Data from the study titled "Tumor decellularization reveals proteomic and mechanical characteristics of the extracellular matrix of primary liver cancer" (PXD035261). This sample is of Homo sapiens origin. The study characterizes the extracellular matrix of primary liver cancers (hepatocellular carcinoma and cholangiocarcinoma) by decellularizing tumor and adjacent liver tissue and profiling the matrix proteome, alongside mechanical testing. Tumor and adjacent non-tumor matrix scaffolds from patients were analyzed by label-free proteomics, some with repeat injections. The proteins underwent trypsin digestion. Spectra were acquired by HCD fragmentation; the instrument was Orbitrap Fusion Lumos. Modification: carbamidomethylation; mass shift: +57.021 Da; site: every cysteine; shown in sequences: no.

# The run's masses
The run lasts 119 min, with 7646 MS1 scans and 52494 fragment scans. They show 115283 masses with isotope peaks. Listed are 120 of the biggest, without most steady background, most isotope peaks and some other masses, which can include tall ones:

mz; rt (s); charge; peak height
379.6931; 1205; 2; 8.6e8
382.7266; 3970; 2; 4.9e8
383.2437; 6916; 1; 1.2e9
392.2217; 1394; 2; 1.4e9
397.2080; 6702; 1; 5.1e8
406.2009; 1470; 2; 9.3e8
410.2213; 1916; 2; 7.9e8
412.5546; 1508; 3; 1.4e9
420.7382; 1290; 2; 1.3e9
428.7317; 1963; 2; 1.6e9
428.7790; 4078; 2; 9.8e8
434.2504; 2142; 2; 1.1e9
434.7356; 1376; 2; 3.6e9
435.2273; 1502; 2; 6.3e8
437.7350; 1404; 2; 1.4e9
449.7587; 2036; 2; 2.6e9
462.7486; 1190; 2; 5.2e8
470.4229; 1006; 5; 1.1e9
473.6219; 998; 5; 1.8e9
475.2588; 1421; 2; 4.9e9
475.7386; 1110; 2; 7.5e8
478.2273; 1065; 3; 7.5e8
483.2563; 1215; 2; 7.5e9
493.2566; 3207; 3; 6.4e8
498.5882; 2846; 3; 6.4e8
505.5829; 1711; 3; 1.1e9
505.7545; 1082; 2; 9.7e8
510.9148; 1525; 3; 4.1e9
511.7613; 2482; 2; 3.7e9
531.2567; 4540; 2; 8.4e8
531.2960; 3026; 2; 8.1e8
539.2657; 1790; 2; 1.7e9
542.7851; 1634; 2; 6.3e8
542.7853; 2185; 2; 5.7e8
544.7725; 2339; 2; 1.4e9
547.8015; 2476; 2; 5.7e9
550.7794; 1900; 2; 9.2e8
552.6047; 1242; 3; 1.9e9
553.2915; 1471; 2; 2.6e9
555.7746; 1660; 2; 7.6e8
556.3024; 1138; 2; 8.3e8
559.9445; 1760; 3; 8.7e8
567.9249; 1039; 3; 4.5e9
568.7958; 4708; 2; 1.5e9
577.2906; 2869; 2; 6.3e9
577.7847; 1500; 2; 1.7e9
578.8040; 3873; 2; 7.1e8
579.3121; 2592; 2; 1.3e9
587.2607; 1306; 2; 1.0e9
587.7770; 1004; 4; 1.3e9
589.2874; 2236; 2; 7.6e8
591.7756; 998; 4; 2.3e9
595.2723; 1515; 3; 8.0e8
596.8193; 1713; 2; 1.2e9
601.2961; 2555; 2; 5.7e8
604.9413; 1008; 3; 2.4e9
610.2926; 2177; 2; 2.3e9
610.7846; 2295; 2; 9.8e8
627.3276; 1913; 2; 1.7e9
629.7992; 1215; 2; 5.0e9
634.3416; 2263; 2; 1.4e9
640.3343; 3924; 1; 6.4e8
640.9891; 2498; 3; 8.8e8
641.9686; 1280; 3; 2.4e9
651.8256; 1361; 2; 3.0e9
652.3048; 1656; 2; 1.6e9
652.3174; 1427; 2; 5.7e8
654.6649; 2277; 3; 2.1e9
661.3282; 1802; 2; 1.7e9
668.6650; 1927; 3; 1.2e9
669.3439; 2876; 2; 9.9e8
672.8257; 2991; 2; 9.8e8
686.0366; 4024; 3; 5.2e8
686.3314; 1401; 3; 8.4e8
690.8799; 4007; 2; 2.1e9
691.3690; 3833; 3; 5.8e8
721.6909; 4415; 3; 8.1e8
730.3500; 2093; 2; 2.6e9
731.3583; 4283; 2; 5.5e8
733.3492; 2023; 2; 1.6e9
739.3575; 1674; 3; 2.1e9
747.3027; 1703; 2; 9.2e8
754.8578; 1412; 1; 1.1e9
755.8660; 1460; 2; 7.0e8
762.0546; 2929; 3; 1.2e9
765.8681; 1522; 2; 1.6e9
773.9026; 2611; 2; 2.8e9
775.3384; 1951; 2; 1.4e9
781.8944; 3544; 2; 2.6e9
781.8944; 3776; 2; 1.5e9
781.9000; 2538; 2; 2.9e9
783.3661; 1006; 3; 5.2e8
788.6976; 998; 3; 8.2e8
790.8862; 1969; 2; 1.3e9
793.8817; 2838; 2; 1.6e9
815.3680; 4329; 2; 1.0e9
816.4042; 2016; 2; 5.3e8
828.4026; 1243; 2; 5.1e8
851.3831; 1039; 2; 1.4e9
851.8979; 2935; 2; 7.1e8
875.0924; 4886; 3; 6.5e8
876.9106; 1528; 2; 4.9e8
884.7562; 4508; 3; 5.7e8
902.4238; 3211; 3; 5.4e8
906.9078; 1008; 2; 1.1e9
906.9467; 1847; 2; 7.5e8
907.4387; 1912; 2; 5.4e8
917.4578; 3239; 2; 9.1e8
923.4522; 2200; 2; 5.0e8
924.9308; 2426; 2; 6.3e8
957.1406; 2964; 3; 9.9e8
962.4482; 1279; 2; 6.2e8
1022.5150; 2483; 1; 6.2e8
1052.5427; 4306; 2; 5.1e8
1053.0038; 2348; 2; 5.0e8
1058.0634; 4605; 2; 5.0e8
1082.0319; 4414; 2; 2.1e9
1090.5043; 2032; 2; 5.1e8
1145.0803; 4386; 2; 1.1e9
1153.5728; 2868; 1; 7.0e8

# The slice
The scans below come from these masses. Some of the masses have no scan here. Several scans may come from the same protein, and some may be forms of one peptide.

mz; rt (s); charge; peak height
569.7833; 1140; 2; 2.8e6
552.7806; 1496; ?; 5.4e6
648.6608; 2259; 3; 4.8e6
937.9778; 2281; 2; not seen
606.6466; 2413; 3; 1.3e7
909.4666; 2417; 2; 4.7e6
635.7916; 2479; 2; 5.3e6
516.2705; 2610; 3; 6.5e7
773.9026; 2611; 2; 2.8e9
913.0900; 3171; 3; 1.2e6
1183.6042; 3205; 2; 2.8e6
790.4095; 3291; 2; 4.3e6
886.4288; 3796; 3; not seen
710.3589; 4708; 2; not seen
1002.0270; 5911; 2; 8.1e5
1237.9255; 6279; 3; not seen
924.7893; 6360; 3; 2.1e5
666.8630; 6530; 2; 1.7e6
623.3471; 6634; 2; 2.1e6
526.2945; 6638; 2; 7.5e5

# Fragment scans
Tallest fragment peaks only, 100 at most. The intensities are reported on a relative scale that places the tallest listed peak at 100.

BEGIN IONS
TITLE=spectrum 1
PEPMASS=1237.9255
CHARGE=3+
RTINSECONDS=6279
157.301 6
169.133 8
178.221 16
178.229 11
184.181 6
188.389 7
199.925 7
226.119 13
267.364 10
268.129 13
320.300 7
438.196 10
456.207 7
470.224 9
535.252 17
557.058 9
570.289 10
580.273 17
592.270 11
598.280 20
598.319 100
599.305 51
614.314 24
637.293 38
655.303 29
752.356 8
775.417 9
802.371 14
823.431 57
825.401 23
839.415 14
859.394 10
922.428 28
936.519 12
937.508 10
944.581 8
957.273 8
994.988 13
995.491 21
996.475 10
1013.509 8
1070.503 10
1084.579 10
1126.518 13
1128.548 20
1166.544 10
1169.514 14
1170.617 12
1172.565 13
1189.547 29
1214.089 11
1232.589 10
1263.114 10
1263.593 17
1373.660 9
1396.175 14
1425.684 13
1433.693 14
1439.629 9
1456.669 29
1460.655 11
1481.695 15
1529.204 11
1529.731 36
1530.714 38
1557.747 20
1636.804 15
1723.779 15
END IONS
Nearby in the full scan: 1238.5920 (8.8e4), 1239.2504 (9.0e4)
Rank 1: TGDAGPVGPP(+15.99)GPP(+15.99)GP(+15.99)PGP(+15.99)PGPPSAGFDFSFLPQPPQEK - 0.10 or TGDAGPVGPP(+15.99)GP(+15.99)PGPP(+15.99)GP(+15.99)PGPPSAGFDFSFLPQPPQEK - 0.10 or TGDAGPVGPP(+15.99)GP(+15.99)PGP(+15.99)PGPP(+15.99)GPPSAGFDFSFLPQPPQEK - 0.10 or something unlisted - 0.70
Too few site-determining ions to place the modification firmly.
From: Collagen alpha-1(I) chain (COL1A1, P02452), if the peptide is right
Matched peaks under the best match:
  598.319 y(5)
  823.431 y(7)
  637.293 b(8)-H2O
  655.303 b(8)
  1456.669 b(17)
  1189.547 b(14)
  922.428 b(11)
  995.491 y(18)^2 isotope
  1128.548 y(21)^2
  1557.747 y(31)^2
  598.280 b(7)
  535.252 internal-PP(+15.99)GPP(+15.99)G
  580.273 b(7)-H2O
  1636.804 y(14)
  1723.779 b(20)
  226.119 internal-PQ
  994.988 y(18)^2
  268.129 internal-GPP(+15.99)
  936.519 y(8)
  1170.617 y(10)
  570.289 a(7)
  438.196 internal-P(+15.99)GPP(+15.99)G
  752.356 b(9)

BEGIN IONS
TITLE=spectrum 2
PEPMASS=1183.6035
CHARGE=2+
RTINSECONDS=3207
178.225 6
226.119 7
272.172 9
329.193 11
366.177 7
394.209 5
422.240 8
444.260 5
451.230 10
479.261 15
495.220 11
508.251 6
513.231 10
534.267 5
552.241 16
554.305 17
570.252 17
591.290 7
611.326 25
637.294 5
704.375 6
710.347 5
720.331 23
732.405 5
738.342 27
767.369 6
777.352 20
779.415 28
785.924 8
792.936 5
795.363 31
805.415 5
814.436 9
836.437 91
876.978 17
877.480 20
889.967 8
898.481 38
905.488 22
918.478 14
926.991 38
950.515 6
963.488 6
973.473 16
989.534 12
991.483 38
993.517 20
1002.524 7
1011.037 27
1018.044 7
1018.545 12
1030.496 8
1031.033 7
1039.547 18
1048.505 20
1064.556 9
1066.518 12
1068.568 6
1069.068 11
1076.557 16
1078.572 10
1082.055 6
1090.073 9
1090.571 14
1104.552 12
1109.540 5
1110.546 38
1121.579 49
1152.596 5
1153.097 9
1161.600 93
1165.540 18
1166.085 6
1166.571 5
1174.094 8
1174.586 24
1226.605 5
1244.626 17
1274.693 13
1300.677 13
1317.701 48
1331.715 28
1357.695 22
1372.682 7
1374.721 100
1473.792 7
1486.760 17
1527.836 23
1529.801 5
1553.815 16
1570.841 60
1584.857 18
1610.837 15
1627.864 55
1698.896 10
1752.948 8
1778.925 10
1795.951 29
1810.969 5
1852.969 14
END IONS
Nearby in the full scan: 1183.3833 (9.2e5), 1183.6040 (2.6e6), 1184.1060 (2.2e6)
Rank 1: GETGPAGPAGPVGPVGARGPAGPQ(+0.98)GPR as its M+1 isotope - 0.90
From: Collagen alpha-1(I) chain (COL1A1, P02452)
Matched peaks:
  1374.721 y(15)
  1570.841 y(17)
  1627.864 y(18)
  1121.579 y(12)
  1317.701 y(14)
  991.483 b(12)
  898.481 y(20)^2
  926.991 y(21)^2
  795.363 b(10)
  1795.951 y(20)
  1011.037 y(23)^2
  738.342 b(9)
  1174.586 prec-NH3^2
  720.331 b(9)-H2O
  1357.695 y(15)-NH3
  993.517 y(10)
  1048.505 b(13)
  777.352 b(10)-H2O
  1039.547 y(24)^2
  570.252 b(7)
  1244.626 b(15)
  1553.815 y(17)-NH3
  552.241 b(7)-H2O
  973.473 b(12)-H2O
  479.261 internal-PAGPVG
  1610.837 y(18)-NH3
  1090.571 y(25)^2 isotope
  918.478 y(21)-NH3^2
  1852.969 y(21)
  1300.677 y(14)-NH3
  1104.552 y(12)-NH3
  495.220 b(6)-H2O
  329.193 y(3)
  1778.925 y(20)-NH3
  1698.896 y(19)
  513.231 b(6)
  451.230 internal-PAGPAG
  814.436 y(18)^2
  272.172 y(2)
  1090.073 y(25)^2
  1064.556 y(11)
  1030.496 b(13)-H2O
  889.967 y(20)-NH3^2
  422.240 internal-PAGPV
  785.924 y(17)^2
  1174.094 prec-H2O^2
  1372.682 b(17)
  1473.792 y(16)
  1031.033 y(24)-NH3^2
  226.119 internal-GPA
  1002.524 y(23)-NH3^2
  963.488 a(12)
  767.369 a(10)
  710.347 a(9)
  1226.605 b(15)-H2O
  394.209 internal-PAGPA

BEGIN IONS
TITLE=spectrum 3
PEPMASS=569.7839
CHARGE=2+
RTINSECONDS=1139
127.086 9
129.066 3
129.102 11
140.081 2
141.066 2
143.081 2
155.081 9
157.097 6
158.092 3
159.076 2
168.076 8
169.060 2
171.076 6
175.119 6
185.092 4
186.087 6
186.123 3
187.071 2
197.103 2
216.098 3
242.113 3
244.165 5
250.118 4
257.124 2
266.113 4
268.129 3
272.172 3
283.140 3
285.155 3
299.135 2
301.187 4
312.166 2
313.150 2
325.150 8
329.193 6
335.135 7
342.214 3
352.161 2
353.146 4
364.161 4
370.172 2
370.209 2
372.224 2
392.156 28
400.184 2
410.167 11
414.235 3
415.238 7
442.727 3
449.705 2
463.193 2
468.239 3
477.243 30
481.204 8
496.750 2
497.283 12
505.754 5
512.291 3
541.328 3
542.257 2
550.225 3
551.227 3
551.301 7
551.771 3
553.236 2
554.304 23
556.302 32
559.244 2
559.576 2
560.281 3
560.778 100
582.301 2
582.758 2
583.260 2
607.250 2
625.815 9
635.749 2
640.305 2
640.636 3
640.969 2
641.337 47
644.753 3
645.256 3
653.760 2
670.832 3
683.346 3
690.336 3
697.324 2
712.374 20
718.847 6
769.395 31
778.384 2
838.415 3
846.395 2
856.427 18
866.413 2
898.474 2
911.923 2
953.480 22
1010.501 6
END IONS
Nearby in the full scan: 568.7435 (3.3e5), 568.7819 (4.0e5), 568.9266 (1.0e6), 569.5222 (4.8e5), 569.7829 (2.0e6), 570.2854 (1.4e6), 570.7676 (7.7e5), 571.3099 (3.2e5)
Rank 1: QGPSGASGPAGPR - 0.99
From: Collagen alpha-1(I) chain (COL1A1, P02452)
Matched peaks:
  560.778 prec-H2O^2
  641.337 y(7)
  769.395 y(9)
  477.243 y(11)^2
  554.304 y(6)
  953.480 y(11)
  712.374 y(8)
  856.427 y(10)
  497.283 y(5)
  410.167 b(5)-NH3
  127.086 internal-GP-CO
  155.081 internal-GP
  481.204 b(6)-NH3
  168.076 b(2)-H2O
  157.097 internal-PS-CO
  329.193 y(3)
  1010.501 y(12)
  186.087 b(2)
  175.119 y(1)
  505.754 y(12)^2
  353.146 b(4)-NH3
  266.113 b(3)-NH3
  185.092 internal-PS
  838.415 y(10)-H2O
  129.066 internal-GA
  158.092 a(2)
  272.172 y(2)
  216.098 internal-SGA
  242.113 internal-GPS
  283.140 b(3)
  468.239 y(11)-H2O^2
  313.150 internal-PSGA
  496.750 y(12)-H2O^2
  352.161 b(4)-H2O
  159.076 internal-AS
  169.060 b(2)-NH3
  299.135 internal-GPSG
  312.166 y(3)-NH3
  370.172 b(4)
  400.184 internal-PSGAS
  141.066 internal-AS-H2O

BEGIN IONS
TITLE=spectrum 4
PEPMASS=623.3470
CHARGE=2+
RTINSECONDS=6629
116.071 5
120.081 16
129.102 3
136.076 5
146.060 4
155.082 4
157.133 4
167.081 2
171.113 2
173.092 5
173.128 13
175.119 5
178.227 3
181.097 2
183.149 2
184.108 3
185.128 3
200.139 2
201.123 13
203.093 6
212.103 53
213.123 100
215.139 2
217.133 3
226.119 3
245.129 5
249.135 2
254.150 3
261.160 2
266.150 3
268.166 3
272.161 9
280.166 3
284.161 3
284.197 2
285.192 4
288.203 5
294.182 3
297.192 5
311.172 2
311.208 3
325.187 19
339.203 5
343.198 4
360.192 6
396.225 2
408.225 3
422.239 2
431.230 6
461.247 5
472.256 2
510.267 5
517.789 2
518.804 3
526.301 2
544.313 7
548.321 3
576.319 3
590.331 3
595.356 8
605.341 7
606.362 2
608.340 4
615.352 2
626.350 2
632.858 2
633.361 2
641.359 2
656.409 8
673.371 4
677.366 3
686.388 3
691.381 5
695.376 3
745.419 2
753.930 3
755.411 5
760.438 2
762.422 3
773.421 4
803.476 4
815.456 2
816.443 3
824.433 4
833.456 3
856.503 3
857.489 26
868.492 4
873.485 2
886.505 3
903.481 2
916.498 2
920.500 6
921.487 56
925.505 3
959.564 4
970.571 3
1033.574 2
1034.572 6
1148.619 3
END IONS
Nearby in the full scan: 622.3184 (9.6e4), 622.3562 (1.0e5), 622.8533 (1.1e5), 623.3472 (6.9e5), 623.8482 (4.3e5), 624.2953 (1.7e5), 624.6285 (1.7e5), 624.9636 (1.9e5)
Rank 1: TVAAPSVFIFPP - 0.99
From: Immunoglobulin kappa light chain (P0DOX7) (or a close relative)
Matched peaks:
  213.123 y(2)
  325.187 b(4)-H2O
  120.081 Imm-F
  173.128 a(2)
  201.123 b(2)
  272.161 b(3)
  544.313 internal-PSVFI
  431.230 internal-PSVF
  360.192 y(3)
  691.381 internal-PSVFIF
  339.203 internal-VAAP
  116.071 y(1)
  755.411 b(8)-H2O
  868.492 b(9)-H2O
  343.198 b(4)
  773.421 b(8)
  608.340 b(7)-H2O
  284.161 internal-PSV
  266.150 internal-PSV-H2O
  886.505 b(9)
  408.225 internal-FIF
  254.150 b(3)-H2O
  626.350 b(7)
  1033.574 b(10)
  422.239 b(5)-H2O

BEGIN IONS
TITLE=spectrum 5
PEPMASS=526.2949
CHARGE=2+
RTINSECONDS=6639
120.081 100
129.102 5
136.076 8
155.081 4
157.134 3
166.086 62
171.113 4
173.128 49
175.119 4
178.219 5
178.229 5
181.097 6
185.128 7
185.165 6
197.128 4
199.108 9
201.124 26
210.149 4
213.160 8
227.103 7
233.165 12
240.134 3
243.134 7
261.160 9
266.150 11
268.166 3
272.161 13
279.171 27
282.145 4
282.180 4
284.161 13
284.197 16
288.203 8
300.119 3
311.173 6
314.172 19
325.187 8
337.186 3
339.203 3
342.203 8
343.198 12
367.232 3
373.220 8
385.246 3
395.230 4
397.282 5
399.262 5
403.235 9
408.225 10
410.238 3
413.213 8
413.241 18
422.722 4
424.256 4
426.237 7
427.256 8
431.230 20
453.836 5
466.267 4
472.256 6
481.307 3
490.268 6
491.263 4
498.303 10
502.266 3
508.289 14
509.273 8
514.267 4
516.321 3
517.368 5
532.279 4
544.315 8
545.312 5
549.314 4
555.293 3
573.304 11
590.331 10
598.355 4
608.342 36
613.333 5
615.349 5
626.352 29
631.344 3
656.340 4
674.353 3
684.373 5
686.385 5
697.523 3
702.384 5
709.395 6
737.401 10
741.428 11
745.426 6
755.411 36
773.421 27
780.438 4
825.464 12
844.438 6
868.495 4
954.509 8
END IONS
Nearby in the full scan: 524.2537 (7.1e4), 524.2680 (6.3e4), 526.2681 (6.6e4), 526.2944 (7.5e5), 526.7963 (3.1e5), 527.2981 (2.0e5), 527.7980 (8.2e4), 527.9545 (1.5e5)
Against scan 4, the neutral mass is about 194.10 Da lighter. The peaks in common include that scan's b(2), b(3), b(4), b(7) and b(8). Moved by the same mass: scan 4's y(3) to 166.086 (y(1) here).
Rank 1: TVAAPSVFIF - 0.99
From: Immunoglobulin kappa light chain (P0DOX7) (or a close relative)
Matched peaks:
  120.081 Imm-F
  166.086 y(1)
  173.128 a(2)
  755.411 b(8)-H2O
  608.342 b(7)-H2O
  626.352 b(7)
  279.171 y(2)
  773.421 b(8)
  201.124 b(2)
  431.230 internal-PSVF
  272.161 b(3)
  284.161 internal-PSV
  343.198 b(4)
  266.150 internal-PSV-H2O
  261.160 y(2)-H2O
  509.273 b(6)-H2O
  325.187 b(4)-H2O
  544.315 internal-PSVFI
  426.237 y(3)
  709.395 y(6)
  745.426 a(8)
  598.355 a(7)
  868.495 b(9)-H2O
  780.438 y(7)
  171.113 internal-VA
  240.134 internal-AAP
  339.203 internal-VAAP

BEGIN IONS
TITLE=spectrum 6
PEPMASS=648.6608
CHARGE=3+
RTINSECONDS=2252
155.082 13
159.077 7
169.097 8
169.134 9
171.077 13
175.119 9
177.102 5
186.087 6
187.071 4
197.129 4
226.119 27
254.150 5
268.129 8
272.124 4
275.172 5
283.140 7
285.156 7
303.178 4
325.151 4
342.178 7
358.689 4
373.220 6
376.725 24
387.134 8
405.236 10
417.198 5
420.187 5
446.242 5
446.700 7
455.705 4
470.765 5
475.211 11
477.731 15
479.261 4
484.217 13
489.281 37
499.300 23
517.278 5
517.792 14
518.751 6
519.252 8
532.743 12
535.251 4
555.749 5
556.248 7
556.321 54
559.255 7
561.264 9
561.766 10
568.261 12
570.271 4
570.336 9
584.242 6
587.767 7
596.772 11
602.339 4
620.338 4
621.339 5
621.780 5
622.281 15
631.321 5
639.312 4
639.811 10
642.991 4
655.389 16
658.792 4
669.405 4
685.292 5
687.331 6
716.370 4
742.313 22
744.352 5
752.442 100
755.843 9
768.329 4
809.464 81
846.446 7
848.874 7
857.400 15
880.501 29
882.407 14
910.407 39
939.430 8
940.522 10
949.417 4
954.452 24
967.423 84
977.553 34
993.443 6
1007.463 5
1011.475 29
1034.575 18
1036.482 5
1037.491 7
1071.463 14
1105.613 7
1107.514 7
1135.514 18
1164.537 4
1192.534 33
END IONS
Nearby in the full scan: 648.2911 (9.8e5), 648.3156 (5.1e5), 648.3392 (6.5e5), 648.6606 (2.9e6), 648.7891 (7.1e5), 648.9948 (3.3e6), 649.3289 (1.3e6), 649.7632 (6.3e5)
Rank 1: S(-18.01)GDRGETGPAGPAGPVGPVGAR - 0.60 or SGD(-18.01)RGETGPAGPAGPVGPVGAR - 0.10 or SGDRGE(-18.01)TGPAGPAGPVGPVGAR - 0.10 or SGDRGET(-18.01)GPAGPAGPVGPVGAR - 0.05 or something unlisted - 0.15
Too few site-determining ions to place the modification firmly.
From: Collagen alpha-1(I) chain (COL1A1, P02452)
Matched peaks under the best match:
  752.442 y(8)
  967.423 b(11)
  809.464 y(9)
  556.321 y(6)
  910.407 b(10)
  489.281 y(11)^2
  977.553 y(11)
  1192.534 b(14)
  880.501 y(10)
  226.119 internal-GPA
  376.725 y(8)^2
  499.300 y(5)
  742.313 b(8)
  1135.514 b(13)
  1034.575 y(12)
  655.389 y(7)
  517.792 y(12)^2
  882.407 a(10)
  155.082 internal-GP
  484.217 b(11)^2
  532.743 b(12)^2
  568.261 b(13)^2
  475.211 b(11)-H2O^2
  596.772 b(14)^2
  405.236 y(9)^2
  169.134 internal-PV-CO
  175.119 y(1)
  169.097 internal-PA
  939.430 a(11)
  159.077 internal-TG
  283.140 internal-GPAG
  559.255 b(13)-H2O^2
  1105.613 y(13)
  556.248 a(6)
  1107.514 a(13)
  587.767 b(14)-H2O^2
  446.700 b(10)-H2O^2
  584.242 b(6)
  254.150 internal-GPV
  420.187 b(9)^2
  685.292 b(7)
  479.261 internal-PAGPVG
  642.991 prec-NH3^3
  455.705 b(10)^2
  197.129 internal-PV
  303.178 y(3)
  949.417 b(11)-H2O
  187.071 internal-GE
  1164.537 a(14)

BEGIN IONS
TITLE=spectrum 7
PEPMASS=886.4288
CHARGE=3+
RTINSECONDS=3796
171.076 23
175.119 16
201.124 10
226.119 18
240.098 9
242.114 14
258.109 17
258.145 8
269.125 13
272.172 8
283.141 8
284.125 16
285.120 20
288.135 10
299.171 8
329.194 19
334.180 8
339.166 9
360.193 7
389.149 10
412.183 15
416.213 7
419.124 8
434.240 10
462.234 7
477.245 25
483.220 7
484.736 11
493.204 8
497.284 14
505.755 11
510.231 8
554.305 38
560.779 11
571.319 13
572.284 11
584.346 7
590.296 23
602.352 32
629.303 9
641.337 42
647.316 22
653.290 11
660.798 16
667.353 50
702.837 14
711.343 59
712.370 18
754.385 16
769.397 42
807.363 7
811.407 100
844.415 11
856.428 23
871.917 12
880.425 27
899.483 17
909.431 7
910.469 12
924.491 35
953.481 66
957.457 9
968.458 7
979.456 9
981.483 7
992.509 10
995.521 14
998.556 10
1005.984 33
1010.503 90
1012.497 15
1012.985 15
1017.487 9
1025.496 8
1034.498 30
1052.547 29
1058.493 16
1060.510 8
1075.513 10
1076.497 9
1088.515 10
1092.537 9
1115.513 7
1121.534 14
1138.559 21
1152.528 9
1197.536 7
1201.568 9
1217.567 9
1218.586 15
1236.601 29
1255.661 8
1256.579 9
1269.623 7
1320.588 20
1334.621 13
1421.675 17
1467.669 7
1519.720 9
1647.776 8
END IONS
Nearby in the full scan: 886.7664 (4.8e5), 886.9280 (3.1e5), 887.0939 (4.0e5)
Compared with scan 3, this peptide measures about 1518.71 Da heavier. The peaks in common include that scan's y(7), y(8), y(9), y(10), y(11), y(11)^2, y(12) and y(12)^2.
Rank 1: GFSGLQGPPGPPGSPGEQGPSGASGPAGPR - 0.99
From: Collagen alpha-1(I) chain (COL1A1, P02452)
Matched peaks:
  1010.503 y(12)
  953.481 y(11)
  711.343 y(16)^2
  769.397 y(9)
  641.337 y(7)
  554.305 y(6)
  1005.984 y(23)^2
  1034.498 y(24)^2
  1236.601 b(14)
  880.425 y(20)^2
  477.245 y(11)^2
  590.296 b(6)
  856.428 y(10)
  647.316 b(7)
  1138.559 y(13)
  329.194 y(3)
  226.119 internal-GPA
  712.370 y(8)
  1421.675 y(16)
  258.109 internal-EQ
  284.125 internal-PGE
  175.119 y(1)
  1218.586 b(14)-H2O
  412.183 internal-PGEQ
  497.284 y(5)
  242.114 internal-PGS
  1121.534 y(13)-NH3
  871.917 y(20)-NH3^2
  560.779 y(13)-H2O^2
  505.755 y(12)^2
  572.284 b(6)-H2O
  1075.513 b(12)-NH3
  434.240 a(5)
  629.303 b(7)-H2O
  1519.720 b(17)
  339.166 internal-PPGS
  240.098 internal-EQ-H2O
  957.457 y(22)^2
  1025.496 y(24)-H2O^2
  272.172 y(2)
  1647.776 b(18)
  299.171 internal-GLQ
  283.141 internal-QGP
  258.145 internal-SGL
  462.234 b(5)

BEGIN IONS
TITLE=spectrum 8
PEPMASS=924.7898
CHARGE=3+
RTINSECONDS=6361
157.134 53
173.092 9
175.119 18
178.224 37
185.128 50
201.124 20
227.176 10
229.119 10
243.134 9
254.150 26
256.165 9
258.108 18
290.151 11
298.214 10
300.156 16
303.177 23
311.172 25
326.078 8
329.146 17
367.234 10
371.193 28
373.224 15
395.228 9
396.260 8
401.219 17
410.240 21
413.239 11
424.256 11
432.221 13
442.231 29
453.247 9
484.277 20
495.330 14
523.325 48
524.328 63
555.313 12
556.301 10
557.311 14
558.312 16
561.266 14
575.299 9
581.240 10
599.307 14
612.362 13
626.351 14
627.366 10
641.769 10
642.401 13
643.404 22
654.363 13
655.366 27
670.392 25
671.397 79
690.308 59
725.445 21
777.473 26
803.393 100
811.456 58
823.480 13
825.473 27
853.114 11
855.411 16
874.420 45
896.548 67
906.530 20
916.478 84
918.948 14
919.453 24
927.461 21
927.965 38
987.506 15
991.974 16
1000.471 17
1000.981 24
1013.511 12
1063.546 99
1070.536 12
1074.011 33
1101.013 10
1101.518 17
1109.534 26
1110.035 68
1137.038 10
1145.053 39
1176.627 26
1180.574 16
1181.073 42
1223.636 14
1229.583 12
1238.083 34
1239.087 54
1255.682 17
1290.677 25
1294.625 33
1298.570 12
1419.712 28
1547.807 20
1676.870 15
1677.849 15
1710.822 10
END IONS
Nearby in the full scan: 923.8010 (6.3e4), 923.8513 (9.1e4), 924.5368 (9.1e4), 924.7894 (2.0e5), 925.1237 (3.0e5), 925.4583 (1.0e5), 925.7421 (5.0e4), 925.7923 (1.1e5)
Rank 1: ALLDAAAFYCEKENLFILEEEQR - 0.99
From: Formimidoyltransferase-cyclodeaminase (FTCD, O95954)
Matched peaks:
  803.393 y(6)
  1063.546 y(8)
  916.478 y(7)
  1110.035 y(17)^2 isotope
  690.308 y(5)
  157.134 a(2)
  185.128 b(2)
  1181.073 y(19)^2 isotope
  1145.053 y(18)^2
  1238.083 y(20)^2
  1294.625 y(21)^2
  1074.011 y(16)^2
  371.193 internal-LDAA
  1419.712 y(11)
  1109.534 y(17)^2
  1176.627 y(9)
  1290.677 y(10)
  919.453 y(14)^2 isotope
  303.177 y(2)
  484.277 b(5)
  1547.807 y(12)
  258.108 internal-DAA
  175.119 y(1)
  1101.518 y(17)-NH3^2 isotope
  329.146 internal-DAAA
  1000.471 y(15)^2
  1180.574 y(19)^2
  855.411 b(15)^2
  300.156 internal-LDA
  991.974 y(15)-NH3^2
  1676.870 y(13)
  918.948 y(14)^2
  626.351 b(7)
  561.266 y(4)
  432.221 y(3)
  1229.583 y(20)-NH3^2
  555.313 b(6)
  290.151 internal-AAF
  413.239 b(4)
  298.214 b(3)
  1101.013 y(17)-NH3^2
  581.240 internal-YCEK
  395.228 b(4)-H2O

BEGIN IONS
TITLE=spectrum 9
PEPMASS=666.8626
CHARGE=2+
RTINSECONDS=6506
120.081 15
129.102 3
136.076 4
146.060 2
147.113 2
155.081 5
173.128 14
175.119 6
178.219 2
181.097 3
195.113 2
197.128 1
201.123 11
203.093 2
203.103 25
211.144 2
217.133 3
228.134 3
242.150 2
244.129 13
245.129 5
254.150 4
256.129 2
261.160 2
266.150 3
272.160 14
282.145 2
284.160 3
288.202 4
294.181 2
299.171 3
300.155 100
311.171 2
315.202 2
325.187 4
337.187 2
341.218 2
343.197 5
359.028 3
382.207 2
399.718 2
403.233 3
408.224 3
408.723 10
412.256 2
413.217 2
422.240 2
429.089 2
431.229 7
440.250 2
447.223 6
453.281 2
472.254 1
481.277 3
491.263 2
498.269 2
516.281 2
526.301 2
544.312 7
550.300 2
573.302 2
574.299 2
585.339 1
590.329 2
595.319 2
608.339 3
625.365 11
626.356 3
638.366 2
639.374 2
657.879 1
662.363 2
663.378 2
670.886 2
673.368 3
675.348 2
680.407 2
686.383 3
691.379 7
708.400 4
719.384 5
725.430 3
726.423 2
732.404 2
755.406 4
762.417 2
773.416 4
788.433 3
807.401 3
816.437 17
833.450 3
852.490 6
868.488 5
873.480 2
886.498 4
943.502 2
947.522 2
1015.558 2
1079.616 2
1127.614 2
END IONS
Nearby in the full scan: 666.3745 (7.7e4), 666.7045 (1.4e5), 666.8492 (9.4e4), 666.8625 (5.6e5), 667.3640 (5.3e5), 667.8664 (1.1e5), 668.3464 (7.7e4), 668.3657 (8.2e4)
Against scan 4, the neutral mass is about 87.03 Da heavier. The peaks in common include that scan's b(2), b(3), b(4), b(7), b(8) and b(9). Moved by the same mass: that scan's y(1) to 203.103 (y(2) here), y(2) to 300.155 (y(3) here), y(3) to 447.223 (y(4) here).
Rank 1: TVAAPSVFIFPPS - 0.99
From: Immunoglobulin kappa light chain (P0DOX7) (or a close relative)
Matched peaks:
  300.155 y(3)
  203.103 y(2)
  120.081 Imm-F
  272.160 b(3)
  173.128 a(2)
  201.123 b(2)
  431.229 internal-PSVF
  544.312 internal-PSVFI
  691.379 internal-PSVFIF
  447.223 y(4)
  343.197 b(4)
  868.488 b(9)-H2O
  245.129 internal-FP
  773.416 b(8)
  755.406 b(8)-H2O
  254.150 b(3)-H2O
  325.187 b(4)-H2O
  886.498 b(9)
  608.339 b(7)-H2O
  266.150 internal-PSV-H2O
  284.160 internal-PSV
  788.433 y(7)-H2O
  626.356 b(7)
  217.133 internal-FP-CO
  440.250 b(5)
  282.145 y(3)-H2O
  195.113 internal-PP
  261.160 internal-FI
  1015.558 b(10)-H2O
  422.240 b(5)-H2O
  256.129 internal-APS
  242.150 internal-VAA
  315.202 a(4)
  412.256 a(5)

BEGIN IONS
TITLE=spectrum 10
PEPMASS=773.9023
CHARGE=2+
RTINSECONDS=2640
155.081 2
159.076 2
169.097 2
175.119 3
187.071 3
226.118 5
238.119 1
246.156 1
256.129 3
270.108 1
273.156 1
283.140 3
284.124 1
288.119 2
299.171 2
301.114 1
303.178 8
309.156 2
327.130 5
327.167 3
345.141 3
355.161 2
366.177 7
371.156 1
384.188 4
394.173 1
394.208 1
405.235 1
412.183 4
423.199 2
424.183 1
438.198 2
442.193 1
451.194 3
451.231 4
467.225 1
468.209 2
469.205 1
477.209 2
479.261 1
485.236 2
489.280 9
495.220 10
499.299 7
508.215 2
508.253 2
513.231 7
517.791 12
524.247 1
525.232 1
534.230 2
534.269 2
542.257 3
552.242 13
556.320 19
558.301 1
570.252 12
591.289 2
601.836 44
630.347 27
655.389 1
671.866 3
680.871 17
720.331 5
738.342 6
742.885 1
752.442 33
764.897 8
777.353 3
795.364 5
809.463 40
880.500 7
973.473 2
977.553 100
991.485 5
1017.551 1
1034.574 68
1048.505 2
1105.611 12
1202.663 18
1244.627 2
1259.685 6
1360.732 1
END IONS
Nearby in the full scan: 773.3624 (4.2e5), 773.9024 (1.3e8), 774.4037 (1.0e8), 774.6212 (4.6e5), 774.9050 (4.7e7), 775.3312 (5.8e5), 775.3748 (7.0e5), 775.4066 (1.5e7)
Rank 1: GETGPAGPAGPVGPVGAR - 0.99
From: Collagen alpha-1(I) chain (COL1A1, P02452)
Matched peaks:
  977.553 y(11)
  1034.574 y(12)
  601.836 y(14)^2
  809.463 y(9)
  752.442 y(8)
  630.347 y(15)^2
  556.320 y(6)
  1202.663 y(14)
  680.871 y(16)^2
  552.242 b(7)-H2O
  570.252 b(7)
  1105.611 y(13)
  517.791 y(12)^2
  495.220 b(6)-H2O
  489.280 y(11)^2
  764.897 prec-H2O^2
  303.178 y(3)
  513.231 b(6)
  880.500 y(10)
  499.299 y(5)
  738.342 b(9)
  1259.685 y(15)
  720.331 b(9)-H2O
  226.118 internal-GPA
  795.364 b(10)
  327.130 b(4)-H2O
  991.485 b(12)
  451.231 internal-PAGPAG
  327.167 internal-TGPA
  187.071 b(2)
  283.140 internal-GPAG
  175.119 y(1)
  345.141 b(4)
  777.353 b(10)-H2O
  542.257 a(7)
  256.129 internal-TGP
  671.866 y(16)-H2O^2
  159.076 a(2)
  1244.627 b(15)
  973.473 b(12)-H2O
  485.236 a(6)
  169.097 internal-PA
  1048.505 b(13)
  155.081 internal-GP
  288.119 b(3)
  1360.732 y(16)
  394.208 internal-PAGPA
  479.261 internal-PAGPVG
  1017.551 y(12)-NH3
  246.156 y(2)
  655.389 y(7)
  270.108 b(3)-H2O
  405.235 y(9)^2
  424.183 b(5)-H2O
  442.193 b(5)
  238.119 internal-TGP-H2O

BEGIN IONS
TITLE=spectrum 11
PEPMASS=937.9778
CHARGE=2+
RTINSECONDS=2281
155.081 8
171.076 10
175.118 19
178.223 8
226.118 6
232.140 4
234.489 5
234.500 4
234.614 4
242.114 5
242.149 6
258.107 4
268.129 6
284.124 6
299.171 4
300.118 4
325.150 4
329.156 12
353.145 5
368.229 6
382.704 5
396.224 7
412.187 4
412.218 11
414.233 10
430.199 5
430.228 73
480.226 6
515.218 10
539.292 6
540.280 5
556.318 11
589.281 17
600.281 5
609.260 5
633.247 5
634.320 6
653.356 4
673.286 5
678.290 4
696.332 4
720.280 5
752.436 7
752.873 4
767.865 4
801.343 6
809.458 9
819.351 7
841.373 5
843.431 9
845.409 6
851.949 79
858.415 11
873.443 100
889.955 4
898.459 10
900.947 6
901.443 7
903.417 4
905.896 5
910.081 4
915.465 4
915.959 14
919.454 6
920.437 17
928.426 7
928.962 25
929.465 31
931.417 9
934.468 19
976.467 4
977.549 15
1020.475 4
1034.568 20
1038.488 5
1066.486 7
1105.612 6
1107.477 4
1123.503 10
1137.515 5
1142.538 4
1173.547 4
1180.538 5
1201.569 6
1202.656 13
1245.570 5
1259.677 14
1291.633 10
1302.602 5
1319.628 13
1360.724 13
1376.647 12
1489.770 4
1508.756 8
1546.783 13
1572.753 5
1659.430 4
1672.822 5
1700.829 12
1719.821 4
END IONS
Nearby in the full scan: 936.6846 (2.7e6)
Relative to scan 10, the neutral mass is about 328.15 Da heavier. The peaks in common include that scan's y(8), y(9), y(11), y(12), y(13), y(14), y(15) and y(16). Shifted by that mass: scan 10's b(2) to 515.218 (b(5) here), b(4) to 673.286 (b(7) here), b(6) to 841.373 (b(9) here), b(9) to 1066.486 (b(12) here), b(10) to 1123.503 (b(13) here).
Rank 1: GDRGETGPAGPAGPVGPVGAR - 0.99
From: Collagen alpha-1(I) chain (COL1A1, P02452)
Matched peaks:
  851.949 y(19)^2
  929.465 prec-NH3^2
  928.962 prec-H2O^2
  1034.568 y(12)
  175.118 y(1)
  977.549 y(11)
  1259.677 y(15)
  1319.628 b(15)
  1202.656 y(14)
  1546.783 y(18)
  1360.724 y(16)
  1700.829 b(20)
  1376.647 b(16)
  329.156 b(3)
  556.318 y(6)
  515.218 b(5)
  1123.503 b(13)
  1291.633 a(15)
  809.458 y(9)
  843.431 y(19)-NH3^2
  1066.486 b(12)
  901.443 y(20)-NH3^2 isotope
  752.436 y(8)
  226.118 internal-GPA
  1105.612 y(13)
  539.292 y(6)-NH3
  900.947 y(20)-NH3^2
  673.286 b(7)
  1038.488 a(12)
  1572.753 b(18)
  1302.602 b(15)-NH3
  1672.822 a(20)
  841.373 b(9)
  1489.770 y(17)

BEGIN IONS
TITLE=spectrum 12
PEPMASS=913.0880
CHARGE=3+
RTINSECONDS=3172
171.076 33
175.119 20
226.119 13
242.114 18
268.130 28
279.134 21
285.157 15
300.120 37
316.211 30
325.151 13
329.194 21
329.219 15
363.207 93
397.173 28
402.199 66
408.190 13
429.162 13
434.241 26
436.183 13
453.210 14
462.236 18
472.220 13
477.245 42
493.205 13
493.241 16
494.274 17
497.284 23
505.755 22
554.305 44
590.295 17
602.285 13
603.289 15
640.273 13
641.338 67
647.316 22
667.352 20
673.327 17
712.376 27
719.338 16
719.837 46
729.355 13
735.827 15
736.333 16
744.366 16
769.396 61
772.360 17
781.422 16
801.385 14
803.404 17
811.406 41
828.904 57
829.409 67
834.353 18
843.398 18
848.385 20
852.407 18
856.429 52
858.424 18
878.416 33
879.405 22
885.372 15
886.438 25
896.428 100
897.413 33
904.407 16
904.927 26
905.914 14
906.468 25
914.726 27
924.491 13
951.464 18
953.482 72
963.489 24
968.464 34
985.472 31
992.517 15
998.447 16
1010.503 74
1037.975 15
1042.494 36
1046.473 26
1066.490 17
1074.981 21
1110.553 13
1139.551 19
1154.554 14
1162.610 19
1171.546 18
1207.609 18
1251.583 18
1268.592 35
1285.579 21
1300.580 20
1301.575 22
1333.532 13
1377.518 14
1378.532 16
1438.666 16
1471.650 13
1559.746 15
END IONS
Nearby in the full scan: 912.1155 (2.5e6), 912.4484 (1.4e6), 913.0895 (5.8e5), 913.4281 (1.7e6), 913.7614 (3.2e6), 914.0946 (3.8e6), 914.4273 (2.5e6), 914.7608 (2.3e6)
Rank 1: GFSGLQGP(+15.99)P(+15.99)GP(+15.99)P(+15.99)GSP(+15.99)GEQGPSGASGPAGPR - 0.45 or something unlisted - 0.55
From: Collagen alpha-1(I) chain (COL1A1, P02452), if the peptide is right
Matched peaks:
  1010.503 y(12)
  953.482 y(11)
  641.338 y(7)
  769.396 y(9)
  856.429 y(10)
  554.305 y(6)
  477.245 y(11)^2
  300.120 internal-P(+15.99)GE
  397.173 internal-P(+15.99)P(+15.99)GP(+15.99)
  712.376 y(8)
  434.241 a(5)
  497.284 y(5)
  1301.575 b(14) isotope
  647.316 b(7)
  505.755 y(12)^2
  329.194 y(3)
  1300.580 b(14)
  175.119 y(1)
  462.236 b(5)
  242.114 internal-GPS
  590.295 b(6)
  719.338 y(16)^2
  904.407 y(20)^2
  226.119 internal-GPA

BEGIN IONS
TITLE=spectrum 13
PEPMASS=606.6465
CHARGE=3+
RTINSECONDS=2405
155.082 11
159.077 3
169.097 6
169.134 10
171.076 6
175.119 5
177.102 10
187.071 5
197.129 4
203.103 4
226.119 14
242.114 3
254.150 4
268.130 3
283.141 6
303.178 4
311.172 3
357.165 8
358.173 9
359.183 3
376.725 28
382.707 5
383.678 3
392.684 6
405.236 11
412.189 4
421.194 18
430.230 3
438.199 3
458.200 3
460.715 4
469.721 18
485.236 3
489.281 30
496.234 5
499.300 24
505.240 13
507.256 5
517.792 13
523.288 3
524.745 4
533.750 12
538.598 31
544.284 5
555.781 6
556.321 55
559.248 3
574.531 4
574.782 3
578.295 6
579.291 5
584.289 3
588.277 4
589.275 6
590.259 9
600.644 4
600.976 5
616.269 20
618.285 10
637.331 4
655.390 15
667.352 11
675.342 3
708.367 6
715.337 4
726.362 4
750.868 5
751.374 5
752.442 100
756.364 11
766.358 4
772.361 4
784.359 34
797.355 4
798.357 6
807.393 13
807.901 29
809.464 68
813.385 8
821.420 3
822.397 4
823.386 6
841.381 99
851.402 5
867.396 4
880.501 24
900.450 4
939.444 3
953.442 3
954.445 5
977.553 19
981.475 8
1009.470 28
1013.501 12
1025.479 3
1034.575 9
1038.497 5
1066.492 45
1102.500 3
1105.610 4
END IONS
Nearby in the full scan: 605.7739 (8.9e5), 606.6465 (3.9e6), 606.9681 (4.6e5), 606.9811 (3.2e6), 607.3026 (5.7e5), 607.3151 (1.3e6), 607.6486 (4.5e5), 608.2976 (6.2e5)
Against scan 11, this peptide measures about 57.02 Da lighter. Recurring here: that scan's y(1), y(6), y(8), y(9), y(11), y(12) and y(13). Moved by the same mass: scan 11's b(5) to 458.200 (b(4) here), b(7) to 616.269 (b(6) here), b(9) to 784.359 (b(8) here), b(12) to 1009.470 (b(11) here), b(13) to 1066.492 (b(12) here).
Rank 1: DRGETGPAGPAGPVGPVGAR - 0.99
From: Collagen alpha-1(I) chain (COL1A1, P02452)
Matched peaks:
  752.442 y(8)
  841.381 b(9)
  809.464 y(9)
  556.321 y(6)
  1066.492 b(12)
  784.359 b(8)
  489.281 y(11)^2
  376.725 y(8)^2
  1009.470 b(11)
  880.501 y(10)
  499.300 y(5)
  616.269 b(6)
  977.553 y(11)
  421.194 b(9)^2
  469.721 b(10)^2
  655.390 y(7)
  226.119 internal-GPA
  505.240 b(11)^2
  517.792 y(12)^2
  533.750 b(12)^2
  405.236 y(9)^2
  155.082 internal-GP
  756.364 a(8)
  169.134 internal-PV-CO
  1034.575 y(12)
  981.475 a(11)
  357.165 b(7)^2
  813.385 a(9)
  392.684 b(8)^2
  283.141 internal-GPAG
  169.097 internal-PA
  175.119 y(1)
  1038.497 a(12)
  600.976 prec-NH3^3
  496.234 b(11)-H2O^2
  187.071 internal-GE
  303.178 y(3)
  412.189 b(9)-H2O^2
  254.150 internal-GPV
  197.129 internal-PV
  600.644 prec-H2O^3
  1105.610 y(13)
  460.715 b(10)-H2O^2
  524.745 b(12)-H2O^2
  588.277 a(6)
  383.678 b(8)-H2O^2
  159.077 internal-TG
  311.172 internal-GPVG
  559.248 b(5)
  458.200 b(4)

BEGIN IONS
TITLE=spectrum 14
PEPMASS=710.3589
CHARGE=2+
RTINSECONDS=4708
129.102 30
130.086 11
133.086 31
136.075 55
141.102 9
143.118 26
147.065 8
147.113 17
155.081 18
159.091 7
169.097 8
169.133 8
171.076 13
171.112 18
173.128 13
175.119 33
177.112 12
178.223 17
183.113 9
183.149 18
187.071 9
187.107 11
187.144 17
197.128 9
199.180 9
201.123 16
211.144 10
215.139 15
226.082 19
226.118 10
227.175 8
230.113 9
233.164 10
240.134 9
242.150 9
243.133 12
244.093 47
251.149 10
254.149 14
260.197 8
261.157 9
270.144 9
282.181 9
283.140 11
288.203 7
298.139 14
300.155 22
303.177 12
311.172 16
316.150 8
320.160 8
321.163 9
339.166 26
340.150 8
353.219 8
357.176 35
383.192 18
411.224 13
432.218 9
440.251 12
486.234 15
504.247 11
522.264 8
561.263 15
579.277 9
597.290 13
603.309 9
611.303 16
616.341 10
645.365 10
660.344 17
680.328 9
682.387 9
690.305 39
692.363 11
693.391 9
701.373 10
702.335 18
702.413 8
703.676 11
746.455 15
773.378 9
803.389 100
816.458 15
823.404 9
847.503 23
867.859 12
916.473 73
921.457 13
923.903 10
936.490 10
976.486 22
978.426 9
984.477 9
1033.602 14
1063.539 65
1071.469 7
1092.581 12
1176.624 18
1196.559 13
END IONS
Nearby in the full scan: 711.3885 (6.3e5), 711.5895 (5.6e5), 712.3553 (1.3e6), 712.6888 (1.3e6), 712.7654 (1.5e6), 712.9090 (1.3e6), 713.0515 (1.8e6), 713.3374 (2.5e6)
Compared with scan 8, this peptide measures about 1352.64 Da lighter. Recurring here: that scan's y(2), y(3), y(4), y(5), y(6), y(7), y(8) and y(9).
Rank 1: ENLFILEEEQR - 0.99
From: Formimidoyltransferase-cyclodeaminase (FTCD, O95954)
Matched peaks:
  803.389 y(6)
  916.473 y(7)
  1063.539 y(8)
  244.093 b(2)
  690.305 y(5)
  357.176 b(3)
  175.119 y(1)
  339.166 b(3)-H2O
  226.082 b(2)-H2O
  1176.624 y(9)
  486.234 b(4)-H2O
  561.263 y(4)
  303.177 y(2)
  504.247 b(4)
  432.218 y(3)
  340.150 b(3)-NH3

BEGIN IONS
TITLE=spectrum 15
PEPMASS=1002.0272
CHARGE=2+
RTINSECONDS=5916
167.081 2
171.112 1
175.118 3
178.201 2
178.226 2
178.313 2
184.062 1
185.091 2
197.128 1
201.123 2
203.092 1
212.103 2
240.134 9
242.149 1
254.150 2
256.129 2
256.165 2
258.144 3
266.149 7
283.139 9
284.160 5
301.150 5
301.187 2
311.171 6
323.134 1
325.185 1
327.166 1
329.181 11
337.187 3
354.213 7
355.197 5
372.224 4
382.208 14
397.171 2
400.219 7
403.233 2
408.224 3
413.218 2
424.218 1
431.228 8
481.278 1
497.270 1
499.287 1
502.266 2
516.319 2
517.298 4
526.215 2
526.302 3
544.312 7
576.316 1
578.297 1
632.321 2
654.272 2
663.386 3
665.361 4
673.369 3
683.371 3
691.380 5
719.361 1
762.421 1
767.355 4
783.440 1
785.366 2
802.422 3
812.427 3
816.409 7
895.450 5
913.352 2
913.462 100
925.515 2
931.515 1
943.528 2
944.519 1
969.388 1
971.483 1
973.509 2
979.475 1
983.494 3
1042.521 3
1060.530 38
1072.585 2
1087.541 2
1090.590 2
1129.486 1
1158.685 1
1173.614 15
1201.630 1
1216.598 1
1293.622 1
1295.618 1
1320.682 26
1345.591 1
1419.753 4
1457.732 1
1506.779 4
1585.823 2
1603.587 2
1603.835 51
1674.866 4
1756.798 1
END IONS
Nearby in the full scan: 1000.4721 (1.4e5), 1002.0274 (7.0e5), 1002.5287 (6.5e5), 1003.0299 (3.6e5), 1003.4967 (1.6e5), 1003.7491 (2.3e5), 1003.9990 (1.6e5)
Rank 1: GTVAAPSVFIFPPSDEQLK - 0.99
From: Immunoglobulin kappa light chain (P0DOX7)
Matched peaks:
  913.462 y(8)
  1603.835 y(14)
  1060.530 y(9)
  1320.682 y(11)
  1173.614 y(10)
  382.208 b(5)-H2O
  329.181 b(4)
  240.134 b(3)-H2O
  431.228 internal-PSVF
  544.312 internal-PSVFI
  266.149 internal-PSV-H2O
  816.409 y(7)
  400.219 b(5)
  311.171 b(4)-H2O
  355.197 internal-APSV
  284.160 internal-PSV
  895.450 y(8)-H2O
  691.380 internal-PSVFIF
  372.224 a(5)
  1506.779 y(13)
  1674.866 y(15)
  1419.753 y(12)
  665.361 b(8)-H2O
  517.298 y(4)
  802.422 y(14)^2
  812.427 b(9)-H2O
  258.144 b(3)
  683.371 b(8)
  1042.521 y(9)-H2O
  632.321 y(5)
  301.187 a(4)
  201.123 internal-TV
  526.215 internal-PPSDE
  654.272 internal-PPSDEQ
  943.528 b(10)
  256.129 internal-APS
  167.081 internal-PS-H2O
  1585.823 y(14)-H2O
  185.091 internal-PS
  397.171 internal-PPSD
  925.515 b(10)-H2O
  1090.590 b(11)
  1072.585 b(11)-H2O
  973.509 y(18)^2
  242.149 internal-QL
  497.270 b(6)
  719.361 y(6)
  499.287 y(4)-H2O
  171.112 internal-VA
  327.166 internal-AAPS

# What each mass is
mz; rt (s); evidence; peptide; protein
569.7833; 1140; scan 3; QGPSGASGPAGPR; COL1A1
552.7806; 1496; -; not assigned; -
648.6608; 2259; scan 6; S(-18.01)GDRGETGPAGPAGPVGPVGAR (site uncertain); COL1A1
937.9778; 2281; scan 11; GDRGETGPAGPAGPVGPVGAR; COL1A1
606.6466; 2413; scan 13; DRGETGPAGPAGPVGPVGAR; COL1A1
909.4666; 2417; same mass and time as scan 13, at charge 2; DRGETGPAGPAGPVGPVGAR; COL1A1
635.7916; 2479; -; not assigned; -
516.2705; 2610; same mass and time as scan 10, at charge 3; GETGPAGPAGPVGPVGAR; COL1A1
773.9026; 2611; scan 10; GETGPAGPAGPVGPVGAR; COL1A1
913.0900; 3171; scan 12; GFSGLQGP(+15.99)P(+15.99)GP(+15.99)P(+15.99)GSP(+15.99)GEQGPSGASGPAGPR (only a guess); COL1A1, if the peptide is right
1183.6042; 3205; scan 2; GETGPAGPAGPVGPVGARGPAGPQ(+0.98)GPR as its M+1 isotope; COL1A1
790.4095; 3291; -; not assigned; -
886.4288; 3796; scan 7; GFSGLQGPPGPPGSPGEQGPSGASGPAGPR; COL1A1
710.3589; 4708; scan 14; ENLFILEEEQR; FTCD
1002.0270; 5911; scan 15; GTVAAPSVFIFPPSDEQLK; Immunoglobulin kappa light chain (P0DOX7)
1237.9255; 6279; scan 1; TGDAGPVGPP(+15.99)GPP(+15.99)GP(+15.99)PGP(+15.99)PGPPSAGFDFSFLPQPPQEK (only a guess); COL1A1, if the peptide is right
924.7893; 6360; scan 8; ALLDAAAFYCEKENLFILEEEQR; FTCD
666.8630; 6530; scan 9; TVAAPSVFIFPPS; Immunoglobulin kappa light chain (P0DOX7) (or a close relative)
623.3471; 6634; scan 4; TVAAPSVFIFPP; Immunoglobulin kappa light chain (P0DOX7) (or a close relative)
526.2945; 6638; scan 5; TVAAPSVFIF; Immunoglobulin kappa light chain (P0DOX7) (or a close relative)

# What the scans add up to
- Scans 2, 3, 6, 7, 10, 11 and 13: 7 peptides of Collagen alpha-1(I) chain (COL1A1, P02452). These scans cover residues 1063-1093 and 1112-1141 of its 1464 residues. Scans 1 and 12 may belong here too.
- Scans 4, 5, 9 and 15: 4 peptides of Immunoglobulin kappa light chain (P0DOX7). These scans cover residues 108-126 of its 214 residues. 3 of the peptides could also come from a close relative.
- Scans 8 and 14: 2 peptides of Formimidoyltransferase-cyclodeaminase (FTCD, O95954). These scans cover residues 277-299 of its 541 residues.